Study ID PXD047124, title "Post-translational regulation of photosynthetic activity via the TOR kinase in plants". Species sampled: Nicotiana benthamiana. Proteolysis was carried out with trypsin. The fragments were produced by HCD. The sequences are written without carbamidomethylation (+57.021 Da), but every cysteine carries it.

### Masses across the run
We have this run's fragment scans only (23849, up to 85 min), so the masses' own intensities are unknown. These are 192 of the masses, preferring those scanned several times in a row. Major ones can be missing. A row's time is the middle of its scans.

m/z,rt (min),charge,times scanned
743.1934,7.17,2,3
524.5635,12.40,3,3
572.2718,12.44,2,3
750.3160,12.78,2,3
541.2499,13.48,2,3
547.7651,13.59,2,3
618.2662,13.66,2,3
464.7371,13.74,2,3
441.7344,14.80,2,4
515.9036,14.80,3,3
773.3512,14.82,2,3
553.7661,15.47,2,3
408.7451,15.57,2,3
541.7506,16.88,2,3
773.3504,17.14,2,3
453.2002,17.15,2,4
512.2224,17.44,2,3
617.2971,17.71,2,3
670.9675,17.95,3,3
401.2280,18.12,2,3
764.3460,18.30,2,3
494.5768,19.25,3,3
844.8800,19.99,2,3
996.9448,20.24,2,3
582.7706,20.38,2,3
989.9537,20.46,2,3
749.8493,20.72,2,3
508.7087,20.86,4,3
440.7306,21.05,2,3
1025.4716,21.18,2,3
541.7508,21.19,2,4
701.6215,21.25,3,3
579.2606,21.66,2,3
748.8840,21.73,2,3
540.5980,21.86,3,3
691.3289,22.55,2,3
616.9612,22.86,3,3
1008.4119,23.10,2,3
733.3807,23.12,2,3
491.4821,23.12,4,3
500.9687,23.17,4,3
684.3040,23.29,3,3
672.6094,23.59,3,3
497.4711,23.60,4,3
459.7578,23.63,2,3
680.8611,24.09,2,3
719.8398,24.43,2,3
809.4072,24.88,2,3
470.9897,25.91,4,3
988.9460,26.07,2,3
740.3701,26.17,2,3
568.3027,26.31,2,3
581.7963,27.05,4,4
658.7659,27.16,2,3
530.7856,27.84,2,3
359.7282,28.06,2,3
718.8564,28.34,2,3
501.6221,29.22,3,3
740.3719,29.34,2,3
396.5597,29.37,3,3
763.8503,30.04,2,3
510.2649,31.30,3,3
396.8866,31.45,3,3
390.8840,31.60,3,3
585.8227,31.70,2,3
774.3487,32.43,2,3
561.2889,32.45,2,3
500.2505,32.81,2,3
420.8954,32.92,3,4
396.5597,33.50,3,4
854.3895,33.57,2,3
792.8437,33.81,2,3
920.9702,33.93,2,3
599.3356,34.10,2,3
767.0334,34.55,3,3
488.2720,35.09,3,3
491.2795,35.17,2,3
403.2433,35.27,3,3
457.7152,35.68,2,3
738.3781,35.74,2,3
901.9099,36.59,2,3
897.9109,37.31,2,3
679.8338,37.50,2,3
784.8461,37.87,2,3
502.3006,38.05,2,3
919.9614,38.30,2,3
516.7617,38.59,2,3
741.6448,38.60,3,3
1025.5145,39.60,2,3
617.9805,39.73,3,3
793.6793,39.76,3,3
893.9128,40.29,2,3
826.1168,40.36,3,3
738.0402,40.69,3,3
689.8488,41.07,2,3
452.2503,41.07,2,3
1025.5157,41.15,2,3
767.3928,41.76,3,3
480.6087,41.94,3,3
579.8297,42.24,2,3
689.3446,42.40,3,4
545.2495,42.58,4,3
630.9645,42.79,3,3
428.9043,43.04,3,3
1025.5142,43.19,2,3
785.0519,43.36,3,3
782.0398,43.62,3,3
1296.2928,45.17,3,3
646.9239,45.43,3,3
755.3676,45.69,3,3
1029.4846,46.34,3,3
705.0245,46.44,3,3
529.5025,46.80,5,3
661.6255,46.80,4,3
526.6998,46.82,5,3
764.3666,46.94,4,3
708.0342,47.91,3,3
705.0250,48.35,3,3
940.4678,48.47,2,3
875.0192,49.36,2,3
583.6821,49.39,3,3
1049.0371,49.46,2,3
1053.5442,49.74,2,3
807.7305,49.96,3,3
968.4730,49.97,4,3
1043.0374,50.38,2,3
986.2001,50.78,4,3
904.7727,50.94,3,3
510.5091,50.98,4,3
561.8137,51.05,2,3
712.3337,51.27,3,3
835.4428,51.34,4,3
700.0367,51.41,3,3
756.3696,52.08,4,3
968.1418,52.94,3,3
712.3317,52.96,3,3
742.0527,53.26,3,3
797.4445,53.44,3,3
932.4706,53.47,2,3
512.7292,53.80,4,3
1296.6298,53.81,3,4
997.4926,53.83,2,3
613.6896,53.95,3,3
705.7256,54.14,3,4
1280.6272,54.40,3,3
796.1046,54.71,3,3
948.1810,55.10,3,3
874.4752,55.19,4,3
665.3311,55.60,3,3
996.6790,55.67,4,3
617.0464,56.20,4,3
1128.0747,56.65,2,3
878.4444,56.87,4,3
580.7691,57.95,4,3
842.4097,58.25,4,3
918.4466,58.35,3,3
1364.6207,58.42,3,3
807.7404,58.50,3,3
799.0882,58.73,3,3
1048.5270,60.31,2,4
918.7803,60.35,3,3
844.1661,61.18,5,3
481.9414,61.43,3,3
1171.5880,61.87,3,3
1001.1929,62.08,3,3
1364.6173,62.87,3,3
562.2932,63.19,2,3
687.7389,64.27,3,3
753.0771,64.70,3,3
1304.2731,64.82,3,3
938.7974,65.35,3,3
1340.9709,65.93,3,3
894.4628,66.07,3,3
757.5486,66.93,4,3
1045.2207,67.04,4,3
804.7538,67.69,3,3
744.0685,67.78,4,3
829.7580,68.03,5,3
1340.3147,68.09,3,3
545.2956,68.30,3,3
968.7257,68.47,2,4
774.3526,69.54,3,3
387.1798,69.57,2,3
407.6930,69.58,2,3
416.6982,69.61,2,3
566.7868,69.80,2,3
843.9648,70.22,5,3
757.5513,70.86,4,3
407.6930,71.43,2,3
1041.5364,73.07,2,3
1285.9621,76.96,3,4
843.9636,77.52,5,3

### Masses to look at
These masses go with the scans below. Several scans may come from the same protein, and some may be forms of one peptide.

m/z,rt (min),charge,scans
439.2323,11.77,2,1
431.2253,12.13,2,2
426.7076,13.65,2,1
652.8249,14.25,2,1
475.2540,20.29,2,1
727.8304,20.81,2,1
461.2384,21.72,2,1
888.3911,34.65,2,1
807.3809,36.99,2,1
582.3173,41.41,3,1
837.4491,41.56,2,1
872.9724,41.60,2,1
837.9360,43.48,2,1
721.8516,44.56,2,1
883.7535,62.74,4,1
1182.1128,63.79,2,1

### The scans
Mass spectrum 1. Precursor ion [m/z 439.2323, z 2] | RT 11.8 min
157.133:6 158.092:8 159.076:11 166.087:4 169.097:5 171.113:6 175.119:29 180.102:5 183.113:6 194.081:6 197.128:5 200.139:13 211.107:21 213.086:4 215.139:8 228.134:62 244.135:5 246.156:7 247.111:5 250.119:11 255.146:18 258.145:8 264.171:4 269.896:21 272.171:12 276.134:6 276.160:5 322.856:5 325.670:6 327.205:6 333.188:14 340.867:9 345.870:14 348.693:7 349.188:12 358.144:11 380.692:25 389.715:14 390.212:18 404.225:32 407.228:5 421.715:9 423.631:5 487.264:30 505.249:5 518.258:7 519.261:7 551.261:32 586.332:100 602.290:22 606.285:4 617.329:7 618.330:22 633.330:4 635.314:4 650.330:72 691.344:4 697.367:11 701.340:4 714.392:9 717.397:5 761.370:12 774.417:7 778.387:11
Proposed sequence: VQVM[Oxidation]ASAR
Est. probability: 0.99
Protein: Lysine--tRNA ligase (LOC104224877, A0A1U7WKX1, Nicotiana sylvestris)
Ion assignments:
y1+	175.119
y2+	246.156
y3+	333.188
y4+	404.225
y5+	551.261
y5++	276.134
y6+	650.330
y6++	325.670
y7+	778.387
b2+	228.134
b3+	327.205
y1-NH3+	158.092
y5-CH4SO+	487.264
y5-CH4SO++	244.135
y6-CH4SO+	586.332
y7-CH4SO+	714.392
y7-H2O++	380.692
b2-NH3+	211.107
a2+	200.139
int. AS	159.076
int. VM[Oxidation]	247.111

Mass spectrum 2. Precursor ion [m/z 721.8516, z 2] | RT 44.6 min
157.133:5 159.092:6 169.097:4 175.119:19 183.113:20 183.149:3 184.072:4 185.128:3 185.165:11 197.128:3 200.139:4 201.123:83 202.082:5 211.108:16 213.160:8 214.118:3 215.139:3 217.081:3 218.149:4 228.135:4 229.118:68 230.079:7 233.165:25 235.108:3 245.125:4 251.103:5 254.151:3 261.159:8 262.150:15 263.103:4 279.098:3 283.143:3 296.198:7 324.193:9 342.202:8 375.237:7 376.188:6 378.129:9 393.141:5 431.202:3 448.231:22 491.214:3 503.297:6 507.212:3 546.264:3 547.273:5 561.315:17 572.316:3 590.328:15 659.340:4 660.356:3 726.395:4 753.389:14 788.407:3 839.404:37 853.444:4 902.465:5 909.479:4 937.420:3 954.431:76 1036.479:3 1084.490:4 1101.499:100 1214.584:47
Proposed sequence: EVIFDDYLWSR
Est. probability: 0.99
Protein: Malate dehydrogenase [NADP], chloroplastic (LOC104222455, A0A1U7WCP6, Nicotiana sylvestris)
Ion assignments:
y1+	175.119
y2+	262.150
y3+	448.231
y4+	561.315
y6+	839.404
y7+	954.431
y8+	1101.499
y9+	1214.584
b2+	229.118
b3+	342.202
y2-NH3+	245.125
y3-NH3+	431.202
b2-H2O+	211.108
b3-H2O+	324.193
a2+	201.123
int. VI-CO	185.165
int. VI	213.160
int. IF-CO	233.165
int. FD-CO	235.108
int. DY-CO	251.103
int. IF	261.159
int. FD	263.103
int. DY	279.098
int. IFD	376.188
int. FDD	378.129
int. IFDD	491.214
int. DDYL	507.212
W immonium	159.092

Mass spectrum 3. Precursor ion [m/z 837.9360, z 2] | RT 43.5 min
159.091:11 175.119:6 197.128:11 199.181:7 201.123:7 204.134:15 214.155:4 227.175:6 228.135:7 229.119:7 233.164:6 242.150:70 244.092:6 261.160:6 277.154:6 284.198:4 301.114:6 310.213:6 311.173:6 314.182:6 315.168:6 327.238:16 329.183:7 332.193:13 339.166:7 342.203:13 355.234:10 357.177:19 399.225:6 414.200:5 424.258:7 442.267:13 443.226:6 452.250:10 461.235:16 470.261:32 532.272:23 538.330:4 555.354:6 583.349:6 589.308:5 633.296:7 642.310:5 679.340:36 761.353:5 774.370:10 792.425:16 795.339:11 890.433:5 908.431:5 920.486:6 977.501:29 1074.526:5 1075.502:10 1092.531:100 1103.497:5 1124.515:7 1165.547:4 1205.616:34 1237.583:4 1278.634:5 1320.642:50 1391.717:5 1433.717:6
Proposed sequence: AGLLDIN[Deamidated]GQIFAEQGK
Est. probability: 0.99
Protein: Malate dehydrogenase [NADP], chloroplastic (LOC104222455, A0A1U7WCP6, Nicotiana sylvestris)
Ion assignments:
y2+	204.134
y3+	332.193
y4+	461.235
y5+	532.272
y6+	679.340
y7+	792.425
y8+	920.486
y9+	977.501
y10+	1092.531
y11+	1205.616
y12+	1320.642
y13+	1433.717
b3+	242.150
b4+	355.234
b5+	470.261
b6+	583.349
y3-H2O+	314.182
y3-NH3+	315.168
y4-H2O+	443.226
y10-H2O+	1074.526
y10-NH3+	1075.502
b5-H2O+	452.250
a3+	214.155
a4+	327.238
a5+	442.267
a6+	555.354
int. LL-CO	199.181
int. LD-CO	201.123
int. LL	227.175
int. LD	229.119
int. IF-CO	233.164
int. IF	261.160
int. GLL	284.198
int. N[Deamidated]GQ	301.114
int. LLD	342.203
int. GLLD	399.225
int. IN[Deamidated]GQ	414.200

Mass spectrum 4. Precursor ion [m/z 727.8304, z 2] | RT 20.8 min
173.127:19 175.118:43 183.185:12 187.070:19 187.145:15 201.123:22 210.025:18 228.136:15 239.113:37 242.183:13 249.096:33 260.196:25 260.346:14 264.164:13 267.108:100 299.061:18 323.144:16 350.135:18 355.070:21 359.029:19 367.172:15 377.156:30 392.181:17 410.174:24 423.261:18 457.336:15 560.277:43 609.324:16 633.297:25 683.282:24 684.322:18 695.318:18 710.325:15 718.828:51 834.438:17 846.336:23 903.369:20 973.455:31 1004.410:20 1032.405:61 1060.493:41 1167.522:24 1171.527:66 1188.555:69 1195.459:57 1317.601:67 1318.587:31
Proposed sequence: HEQSGSGYGEYIK
Est. probability: 0.99
Protein: Uncharacterized protein LOC104249841 isoform X1 (LOC104249841, A0A1U7YNH8, Nicotiana sylvestris)
Ion assignments:
y2+	260.196
y3+	423.261
y5+	609.324
y9+	973.455
y10+	1060.493
y11+	1188.555
y12+	1317.601
b2+	267.108
b7+	683.282
b8+	846.336
b9+	903.369
b10+	1032.405
b11+	1195.459
y11-NH3+	1171.527
b2-H2O+	249.096
b3-H2O+	377.156
a2+	239.113
a3+	367.172
a10+	1004.410
prec-H2O++	718.828
int. GE	187.070
int. YGE	350.135

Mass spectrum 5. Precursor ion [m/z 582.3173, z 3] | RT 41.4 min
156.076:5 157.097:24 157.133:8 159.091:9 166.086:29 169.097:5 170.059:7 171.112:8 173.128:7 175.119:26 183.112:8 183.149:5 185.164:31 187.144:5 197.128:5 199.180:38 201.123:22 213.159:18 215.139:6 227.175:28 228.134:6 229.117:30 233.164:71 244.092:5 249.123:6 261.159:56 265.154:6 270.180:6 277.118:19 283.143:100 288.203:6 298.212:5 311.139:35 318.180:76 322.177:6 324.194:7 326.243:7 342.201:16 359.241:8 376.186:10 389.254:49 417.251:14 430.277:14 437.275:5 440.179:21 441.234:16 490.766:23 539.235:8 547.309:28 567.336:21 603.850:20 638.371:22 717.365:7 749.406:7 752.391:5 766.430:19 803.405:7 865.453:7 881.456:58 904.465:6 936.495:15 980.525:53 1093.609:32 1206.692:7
Proposed sequence: YFEVILVDQAHAAIR
Est. probability: 0.99
Protein: Ribosomal protein L15 (LOC104229169, A0A1U7X0R3, Nicotiana sylvestris)
Ion assignments:
y1+	175.119
y2+	288.203
y3+	359.241
y4+	430.277
y5+	567.336
y6+	638.371
y7+	766.430
y8+	881.456
y8++	441.234
y9+	980.525
y9++	490.766
y10+	1093.609
y10++	547.309
y11+	1206.692
y11++	603.850
b2+	311.139
b3+	440.179
y7-NH3+	749.406
a2+	283.143
int. VI-CO	185.164
int. IL-CO	199.180
int. EV-CO	201.123
int. VI	213.159
int. IL	227.175
int. EV	229.117
int. DQ	244.092
int. FE-CO	249.123
int. FE	277.118
int. EVI-H2O	324.194
int. VIL	326.243
int. EVI	342.201
int. FEV	376.186

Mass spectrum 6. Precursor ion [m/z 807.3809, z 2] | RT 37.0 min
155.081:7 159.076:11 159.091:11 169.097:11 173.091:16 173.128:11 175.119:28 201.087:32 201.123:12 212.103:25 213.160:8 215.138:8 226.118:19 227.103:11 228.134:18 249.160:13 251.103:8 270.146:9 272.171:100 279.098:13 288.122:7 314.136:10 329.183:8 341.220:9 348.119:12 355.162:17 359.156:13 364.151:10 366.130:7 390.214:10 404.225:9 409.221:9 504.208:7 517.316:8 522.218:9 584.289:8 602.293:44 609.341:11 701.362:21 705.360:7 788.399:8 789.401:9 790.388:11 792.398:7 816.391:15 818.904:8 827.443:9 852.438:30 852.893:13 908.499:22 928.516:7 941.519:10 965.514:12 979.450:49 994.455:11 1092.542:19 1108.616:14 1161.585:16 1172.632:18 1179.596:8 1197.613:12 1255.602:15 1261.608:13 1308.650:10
Proposed sequence: ASAEYIYDVPDGWK
Est. probability: 0.99
Protein: Thylakoid lumenal 19 kDa protein, chloroplastic-like (LOC107763119, A0A1S3XBA9, Nicotiana tabacum)
Ion assignments:
y3+	390.214
y5+	602.293
y6+	701.362
y7+	816.391
y8+	979.450
y9+	1092.542
y10+	1255.602
b2+	159.076
b4+	359.156
b5+	522.218
y5-H2O+	584.289
b3-H2O+	212.103
b5-H2O+	504.208
b9-H2O+	994.455
int. SAE	288.122
int. AEY	364.151
W immonium	159.091

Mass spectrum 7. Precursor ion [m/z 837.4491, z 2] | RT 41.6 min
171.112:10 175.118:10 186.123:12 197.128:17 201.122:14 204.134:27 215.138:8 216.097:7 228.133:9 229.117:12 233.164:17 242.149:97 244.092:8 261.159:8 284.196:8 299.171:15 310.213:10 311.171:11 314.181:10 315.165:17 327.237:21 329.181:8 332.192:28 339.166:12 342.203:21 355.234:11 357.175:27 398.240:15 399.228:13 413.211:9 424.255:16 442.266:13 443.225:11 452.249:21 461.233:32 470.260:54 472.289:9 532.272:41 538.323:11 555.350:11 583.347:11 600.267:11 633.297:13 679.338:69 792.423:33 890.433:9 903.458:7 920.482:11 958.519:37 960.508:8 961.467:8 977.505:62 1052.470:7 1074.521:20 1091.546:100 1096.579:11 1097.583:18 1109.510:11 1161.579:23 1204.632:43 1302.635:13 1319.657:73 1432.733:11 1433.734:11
Against scan 3, the neutral mass is about 0.97 Da lighter. Recurring here: scan 3's y2+, y3+, y4+, y5+, y6+, y7+, y8+ and y9+. Shifted by that mass: that scan's y10+ to 1091.546, y11+ to 1204.632, y12+ to 1319.657, y13+ to 1432.733.
Proposed sequence: AGLLDINGQIFAEQGK
Est. probability: 0.99
Protein: Malate dehydrogenase [NADP], chloroplastic (LOC104222455, A0A1U7WCP6, Nicotiana sylvestris)
Ion assignments:
y2+	204.134
y3+	332.192
y4+	461.233
y5+	532.272
y6+	679.338
y7+	792.423
y8+	920.482
y9+	977.505
y10+	1091.546
y11+	1204.632
y12+	1319.657
y13+	1432.733
b3+	242.149
b4+	355.234
b5+	470.260
b6+	583.347
y2-H2O+	186.123
y3-H2O+	314.181
y3-NH3+	315.165
y4-H2O+	443.225
y8-NH3+	903.458
y10-NH3+	1074.521
y12-NH3+	1302.635
b5-H2O+	452.249
a4+	327.237
a5+	442.266
a6+	555.350
int. GL	171.112
int. LD-CO	201.122
int. IN	228.133
int. LD	229.117
int. IF-CO	233.164
int. IF	261.159
int. GLL	284.196
int. GQI	299.171
int. LLD	342.203
int. INGQ	413.211
y13+ isotope	1433.734

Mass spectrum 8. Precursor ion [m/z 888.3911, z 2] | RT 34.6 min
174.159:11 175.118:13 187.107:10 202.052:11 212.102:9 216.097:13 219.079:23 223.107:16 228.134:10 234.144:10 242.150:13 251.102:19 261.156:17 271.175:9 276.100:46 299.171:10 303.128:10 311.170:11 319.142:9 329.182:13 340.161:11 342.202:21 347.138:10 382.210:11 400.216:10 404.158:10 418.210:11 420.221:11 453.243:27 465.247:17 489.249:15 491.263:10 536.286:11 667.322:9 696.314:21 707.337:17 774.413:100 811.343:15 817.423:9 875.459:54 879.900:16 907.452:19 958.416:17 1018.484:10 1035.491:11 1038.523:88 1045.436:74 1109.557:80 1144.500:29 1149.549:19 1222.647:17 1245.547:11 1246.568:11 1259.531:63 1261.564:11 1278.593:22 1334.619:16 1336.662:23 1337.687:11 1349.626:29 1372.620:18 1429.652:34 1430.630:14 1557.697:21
Proposed sequence: AM[Oxidation]GAGIDVSFDCAGFNK
Est. probability: 0.99
Protein: Sorbitol dehydrogenase-like (LOC107791051, A0A1S3ZVS3, Nicotiana tabacum)
Ion assignments:
y2+	261.156
y4+	465.247
y5+	536.286
y6+	696.314
y7+	811.343
y8+	958.416
y9+	1045.436
y10+	1144.500
y11+	1259.531
y12+	1372.620
y13+	1429.652
y15+	1557.697
b2+	219.079
b3+	276.100
b4+	347.138
b5+	404.158
b3-CH4SO+	212.102
b5-CH4SO+	340.161
b6-CH4SO+	453.243
a4+	319.142
int. AGI	242.150
int. GAGI	299.171

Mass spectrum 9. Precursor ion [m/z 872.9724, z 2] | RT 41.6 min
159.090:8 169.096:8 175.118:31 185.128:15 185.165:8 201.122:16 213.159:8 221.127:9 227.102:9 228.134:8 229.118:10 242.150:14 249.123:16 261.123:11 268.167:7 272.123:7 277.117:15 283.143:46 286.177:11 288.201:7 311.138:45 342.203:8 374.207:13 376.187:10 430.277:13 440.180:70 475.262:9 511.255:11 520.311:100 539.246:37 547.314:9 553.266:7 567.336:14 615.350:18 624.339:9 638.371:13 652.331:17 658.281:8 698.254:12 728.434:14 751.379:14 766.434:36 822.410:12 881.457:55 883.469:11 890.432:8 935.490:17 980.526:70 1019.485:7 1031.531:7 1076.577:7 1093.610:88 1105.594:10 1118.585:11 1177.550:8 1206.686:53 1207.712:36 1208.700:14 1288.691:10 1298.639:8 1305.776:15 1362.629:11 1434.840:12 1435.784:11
The same neutral mass as scan 5, at another charge and at about the same time. The peaks in common include that scan's y5+, y6+, y7+, y8+, y9+, y10+, y10++ and y11+.
Proposed sequence: YFEVILVDQAHAAIR
Est. probability: 0.99
Protein: Ribosomal protein L15 (LOC104229169, A0A1U7X0R3, Nicotiana sylvestris)
Ion assignments:
y1+	175.118
y2+	288.201
y4+	430.277
y5+	567.336
y6+	638.371
y7+	766.434
y8+	881.457
y9+	980.526
y10+	1093.610
y10++	547.314
y11+	1206.686
y12+	1305.776
b2+	311.138
b3+	440.180
b4+	539.246
b5+	652.331
y10-NH3+	1076.577
b11-NH3+	1298.639
a2+	283.143
a4+	511.255
a5+	624.339
int. AI	185.128
int. VI-CO	185.165
int. EV-CO	201.122
int. VI	213.159
int. EV	229.118
int. FE-CO	249.123
int. FE	277.117
int. EVI	342.203
int. FEV	376.187

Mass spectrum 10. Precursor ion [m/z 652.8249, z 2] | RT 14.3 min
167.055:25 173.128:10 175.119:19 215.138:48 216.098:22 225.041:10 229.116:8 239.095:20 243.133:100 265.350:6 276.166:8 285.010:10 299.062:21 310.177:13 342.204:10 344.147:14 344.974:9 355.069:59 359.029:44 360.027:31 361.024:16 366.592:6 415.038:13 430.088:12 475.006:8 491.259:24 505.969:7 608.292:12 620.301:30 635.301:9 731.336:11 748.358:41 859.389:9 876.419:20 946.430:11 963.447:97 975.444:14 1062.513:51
Proposed sequence: LEVSQQETNTR
Est. probability: 0.99
Protein: peptidylprolyl isomerase (LOC104220002, A0A1U7VVU6, Nicotiana sylvestris)
Ion assignments:
y1+	175.119
y2+	276.166
y4+	491.259
y5+	620.301
y6+	748.358
y7+	876.419
y8+	963.447
y9+	1062.513
b2+	243.133
b3+	342.204
y6-NH3+	731.336
y7-NH3+	859.389
y8-NH3+	946.430
a2+	215.138
int. SQ	216.098
int. EV	229.116

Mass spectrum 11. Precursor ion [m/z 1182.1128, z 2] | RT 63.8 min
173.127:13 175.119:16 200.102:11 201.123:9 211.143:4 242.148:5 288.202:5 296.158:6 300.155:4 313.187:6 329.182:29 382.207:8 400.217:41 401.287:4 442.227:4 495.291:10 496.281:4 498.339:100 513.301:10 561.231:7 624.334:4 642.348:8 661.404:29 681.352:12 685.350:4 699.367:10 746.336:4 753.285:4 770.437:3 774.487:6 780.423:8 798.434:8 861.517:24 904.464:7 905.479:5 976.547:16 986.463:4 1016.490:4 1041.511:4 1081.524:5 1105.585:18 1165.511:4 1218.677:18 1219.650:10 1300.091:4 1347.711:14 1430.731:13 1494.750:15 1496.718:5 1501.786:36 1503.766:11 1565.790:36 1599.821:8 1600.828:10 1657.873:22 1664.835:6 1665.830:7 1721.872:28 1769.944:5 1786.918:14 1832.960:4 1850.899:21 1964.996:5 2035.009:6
Proposed sequence: SIQALEGVAM[Oxidation]ELEDSLYPLLR
Est. probability: 0.99
Protein: Malate dehydrogenase [NADP], chloroplastic (LOC104222455, A0A1U7WCP6, Nicotiana sylvestris)
Ion assignments:
y1+	175.119
y2+	288.202
y3+	401.287
y4+	498.339
y5+	661.404
y6+	774.487
y7+	861.517
y8+	976.547
y9+	1105.585
y10+	1218.677
y11+	1347.711
y12+	1494.750
y13+	1565.790
y14+	1664.835
y15+	1721.872
y16+	1850.899
b2+	201.123
b3+	329.182
b4+	400.217
b5+	513.301
b6+	642.348
b7+	699.367
b8+	798.434
y13-CH4SO+	1501.786
y15-CH4SO+	1657.873
y16-CH4SO+	1786.918
b4-H2O+	382.207
b5-H2O+	495.291
b5-NH3+	496.281
b6-H2O+	624.334
b7-H2O+	681.352
b8-H2O+	780.423
a2+	173.127
a8+	770.437
int. QA	200.102
int. PL	211.143
int. IQ	242.148
int. LEG	300.155
int. IQA	313.187
int. QALE	442.227
y14+ isotope	1665.830

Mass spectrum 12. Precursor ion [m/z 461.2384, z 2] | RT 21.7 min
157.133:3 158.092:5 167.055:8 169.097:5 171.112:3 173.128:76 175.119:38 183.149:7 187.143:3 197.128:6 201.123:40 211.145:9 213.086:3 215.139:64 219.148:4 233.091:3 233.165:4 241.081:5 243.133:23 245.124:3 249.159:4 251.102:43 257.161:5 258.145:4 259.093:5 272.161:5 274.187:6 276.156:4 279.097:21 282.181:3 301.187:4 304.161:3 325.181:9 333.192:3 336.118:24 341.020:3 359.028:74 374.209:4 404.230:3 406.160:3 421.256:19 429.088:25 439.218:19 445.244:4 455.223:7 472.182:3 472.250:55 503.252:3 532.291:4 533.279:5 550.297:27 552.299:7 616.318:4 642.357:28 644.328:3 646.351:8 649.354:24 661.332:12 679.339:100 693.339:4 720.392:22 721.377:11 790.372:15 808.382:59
Proposed sequence: LEEEFVR
Est. probability: 0.99
Protein: Aldehyde dehydrogenase (LOC104237629, A0A1U7XDH2, Nicotiana sylvestris)
Ion assignments:
y1+	175.119
y2+	274.187
y3+	421.256
y4+	550.297
y5+	679.339
y6+	808.382
b2+	243.133
y1-NH3+	158.092
y2-NH3+	257.161
y3-NH3+	404.230
y4-H2O+	532.291
y5-H2O+	661.332
y6-H2O+	790.372
a2+	215.139
int. EEF	406.160

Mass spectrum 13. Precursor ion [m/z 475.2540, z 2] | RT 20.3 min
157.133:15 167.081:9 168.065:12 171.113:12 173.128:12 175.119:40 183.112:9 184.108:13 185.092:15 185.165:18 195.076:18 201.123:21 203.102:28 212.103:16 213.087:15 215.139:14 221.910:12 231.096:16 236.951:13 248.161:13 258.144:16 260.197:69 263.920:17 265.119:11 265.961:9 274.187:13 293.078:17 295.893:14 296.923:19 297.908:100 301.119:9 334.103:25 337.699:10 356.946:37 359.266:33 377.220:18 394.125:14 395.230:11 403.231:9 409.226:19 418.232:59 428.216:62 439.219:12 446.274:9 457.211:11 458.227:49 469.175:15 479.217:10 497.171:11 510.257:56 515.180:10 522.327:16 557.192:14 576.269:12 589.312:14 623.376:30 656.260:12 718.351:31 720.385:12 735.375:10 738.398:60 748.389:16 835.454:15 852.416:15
Proposed sequence: NPDTYVLK
Est. probability: 0.99
Protein: Lysine--tRNA ligase (LOC104224877, A0A1U7WKX1, Nicotiana sylvestris)
Ion assignments:
y2+	260.197
y3+	359.266
y4+	522.327
y5+	623.376
y6+	738.398
y7+	835.454
y7++	418.232
b2+	212.103
y6-H2O+	720.385
y7-H2O++	409.226
b2-NH3+	195.076
a2+	184.108
int. PDTYV	576.269

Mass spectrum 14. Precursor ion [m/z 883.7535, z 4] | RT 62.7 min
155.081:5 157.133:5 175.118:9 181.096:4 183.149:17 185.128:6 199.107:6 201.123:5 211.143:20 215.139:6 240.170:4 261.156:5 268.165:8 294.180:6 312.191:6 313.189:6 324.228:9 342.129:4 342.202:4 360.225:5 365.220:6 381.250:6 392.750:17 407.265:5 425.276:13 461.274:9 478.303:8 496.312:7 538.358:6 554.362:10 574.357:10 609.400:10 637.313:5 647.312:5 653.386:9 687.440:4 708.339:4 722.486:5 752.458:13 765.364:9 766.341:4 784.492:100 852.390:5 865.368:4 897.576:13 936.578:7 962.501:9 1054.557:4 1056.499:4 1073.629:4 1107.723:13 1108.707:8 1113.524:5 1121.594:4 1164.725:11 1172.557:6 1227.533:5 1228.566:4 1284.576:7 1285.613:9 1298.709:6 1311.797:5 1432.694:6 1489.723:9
Proposed sequence: IAPTILLDVPEDSLIMKEEIFGPLLPILTVNK
Est. probability: 0.99
Protein: Aldehyde dehydrogenase (LOC104237629, A0A1U7XDH2, Nicotiana sylvestris)
Ion assignments:
y2+	261.156
y3+	360.225
y4+	461.274
y5+	574.357
y6+	687.440
y7+	784.492
y7++	392.750
y8+	897.576
y10+	1107.723
y10++	554.362
y11+	1164.725
y12+	1311.797
y23++	1298.709
b2+	185.128
b5+	496.312
b6+	609.400
b7+	722.486
b9+	936.578
b19++	1054.557
b4-H2O+	365.220
b5-H2O+	478.303
a2+	157.133
int. GP	155.081
int. PT-H2O	181.096
int. PL-CO	183.149
int. PT	199.107
int. SL	201.123
int. PL	211.143
int. TI	215.139
int. GPL	268.165
int. PTI-H2O	294.180
int. PTI	312.191
int. PLL	324.228
int. PED	342.129
int. LLD	342.202
int. GPLL	381.250
int. PTIL	425.276
int. PTILL	538.358
int. PTILLD	653.386

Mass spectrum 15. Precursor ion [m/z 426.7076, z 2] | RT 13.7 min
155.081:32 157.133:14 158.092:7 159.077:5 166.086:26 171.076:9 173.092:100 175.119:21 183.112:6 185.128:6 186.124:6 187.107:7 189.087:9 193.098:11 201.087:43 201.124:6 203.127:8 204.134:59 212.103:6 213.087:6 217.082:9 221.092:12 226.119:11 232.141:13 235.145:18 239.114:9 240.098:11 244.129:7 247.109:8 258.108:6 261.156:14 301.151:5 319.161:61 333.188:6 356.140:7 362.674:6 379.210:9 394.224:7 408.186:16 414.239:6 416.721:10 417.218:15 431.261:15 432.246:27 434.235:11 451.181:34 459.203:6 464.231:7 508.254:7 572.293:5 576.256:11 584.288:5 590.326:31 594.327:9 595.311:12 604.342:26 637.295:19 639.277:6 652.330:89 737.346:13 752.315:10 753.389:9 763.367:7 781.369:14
Proposed sequence: AEGYIDGK
Est. probability: 0.99
Protein: 3-oxoacyl-[acyl-carrier-protein] synthase (LOC104215046, A0A1U7V4G0, Nicotiana sylvestris)
Ion assignments:
y2+	204.134
y3+	319.161
y4+	432.246
y5+	595.311
y6+	652.330
y7+	781.369
b2+	201.087
b3+	258.108
y2-H2O+	186.124
y2-NH3+	187.107
y3-H2O+	301.151
y4-H2O+	414.239
y7-H2O+	763.367
b3-H2O+	240.098
a2+	173.092
int. GY-CO	193.098
int. GY	221.092

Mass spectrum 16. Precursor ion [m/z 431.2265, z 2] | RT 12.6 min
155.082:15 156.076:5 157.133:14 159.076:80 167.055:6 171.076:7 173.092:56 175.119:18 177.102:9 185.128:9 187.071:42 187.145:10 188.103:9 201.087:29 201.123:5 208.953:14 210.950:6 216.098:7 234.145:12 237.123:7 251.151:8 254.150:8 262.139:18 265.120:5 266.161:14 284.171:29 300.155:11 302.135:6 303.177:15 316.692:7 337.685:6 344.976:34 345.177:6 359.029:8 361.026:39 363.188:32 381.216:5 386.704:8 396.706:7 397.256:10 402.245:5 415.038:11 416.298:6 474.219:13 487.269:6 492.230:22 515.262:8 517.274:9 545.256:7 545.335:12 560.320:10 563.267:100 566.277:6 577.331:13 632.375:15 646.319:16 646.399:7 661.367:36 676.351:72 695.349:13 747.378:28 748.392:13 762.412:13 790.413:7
Proposed sequence: AETYLHK
Est. probability: 0.98
Protein: Uncharacterized protein LOC104249841 isoform X1 (LOC104249841, A0A1U7YNH8, Nicotiana sylvestris)
Ion assignments:
y2+	284.171
y3+	397.256
y4+	560.320
y5+	661.367
y6+	790.413
b2+	201.087
b3+	302.135
y2-H2O+	266.161
y6-H2O++	386.704
a2+	173.092
Likely co-fragmented peptide: DALAETDK/2 at m/z 431.71, with b2+ 187.071, y2+ 262.139, b3+ 300.155, y3+ 363.188, y4+ 492.230, y5+ 563.267, y6+ 676.351

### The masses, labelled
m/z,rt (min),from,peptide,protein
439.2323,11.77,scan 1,VQVM[Oxidation]ASAR,Lysine--tRNA ligase (A0A1U7WKX1)
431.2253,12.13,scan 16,AETYLHK,Uncharacterized protein LOC104249841 isoform X1 (A0A1U7YNH8)
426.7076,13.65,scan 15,AEGYIDGK,3-oxoacyl-[acyl-carrier-protein] synthase (A0A1U7V4G0)
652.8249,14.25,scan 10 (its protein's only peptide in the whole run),LEVSQQETNTR,peptidylprolyl isomerase (A0A1U7VVU6) (rests on one peptide)
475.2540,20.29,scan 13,NPDTYVLK,Lysine--tRNA ligase (A0A1U7WKX1)
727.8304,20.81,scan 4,HEQSGSGYGEYIK,Uncharacterized protein LOC104249841 isoform X1 (A0A1U7YNH8)
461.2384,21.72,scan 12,LEEEFVR,Aldehyde dehydrogenase (A0A1U7XDH2)
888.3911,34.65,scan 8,AM[Oxidation]GAGIDVSFDCAGFNK,Sorbitol dehydrogenase-like (A0A1S3ZVS3)
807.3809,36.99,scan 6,ASAEYIYDVPDGWK,"Thylakoid lumenal 19 kDa protein, chloroplastic-like (A0A1S3XBA9)"
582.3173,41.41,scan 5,YFEVILVDQAHAAIR,Ribosomal protein L15 (A0A1U7X0R3)
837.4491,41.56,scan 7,AGLLDINGQIFAEQGK,"Malate dehydrogenase [NADP], chloroplastic (A0A1U7WCP6)"
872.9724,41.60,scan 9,YFEVILVDQAHAAIR,Ribosomal protein L15 (A0A1U7X0R3)
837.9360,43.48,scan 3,AGLLDIN[Deamidated]GQIFAEQGK,"Malate dehydrogenase [NADP], chloroplastic (A0A1U7WCP6)"
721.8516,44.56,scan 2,EVIFDDYLWSR,"Malate dehydrogenase [NADP], chloroplastic (A0A1U7WCP6)"
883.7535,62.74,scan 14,IAPTILLDVPEDSLIMKEEIFGPLLPILTVNK,Aldehyde dehydrogenase (A0A1U7XDH2)
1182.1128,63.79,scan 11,SIQALEGVAM[Oxidation]ELEDSLYPLLR,"Malate dehydrogenase [NADP], chloroplastic (A0A1U7WCP6)"

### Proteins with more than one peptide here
- Scans 1 and 13: 2 peptides of Lysine--tRNA ligase (LOC104224877, A0A1U7WKX1, Nicotiana sylvestris). These scans cover residues 123-130 and 207-214 of its 612 residues.
- Scans 2, 3, 7 and 11: 3 peptides of Malate dehydrogenase [NADP], chloroplastic (LOC104222455, A0A1U7WCP6, Nicotiana sylvestris). These scans cover residues 139-159, 192-207 and 392-402 of its 440 residues.
- Scans 4 and 16: 2 peptides of Uncharacterized protein LOC104249841 isoform X1 (LOC104249841, A0A1U7YNH8, Nicotiana sylvestris). These scans cover residues 88-94 and 129-141 of its 178 residues.
- Scans 12 and 14: 2 peptides of Aldehyde dehydrogenase (LOC104237629, A0A1U7XDH2, Nicotiana sylvestris). These scans cover residues 323-354 and 380-386 of its 477 residues.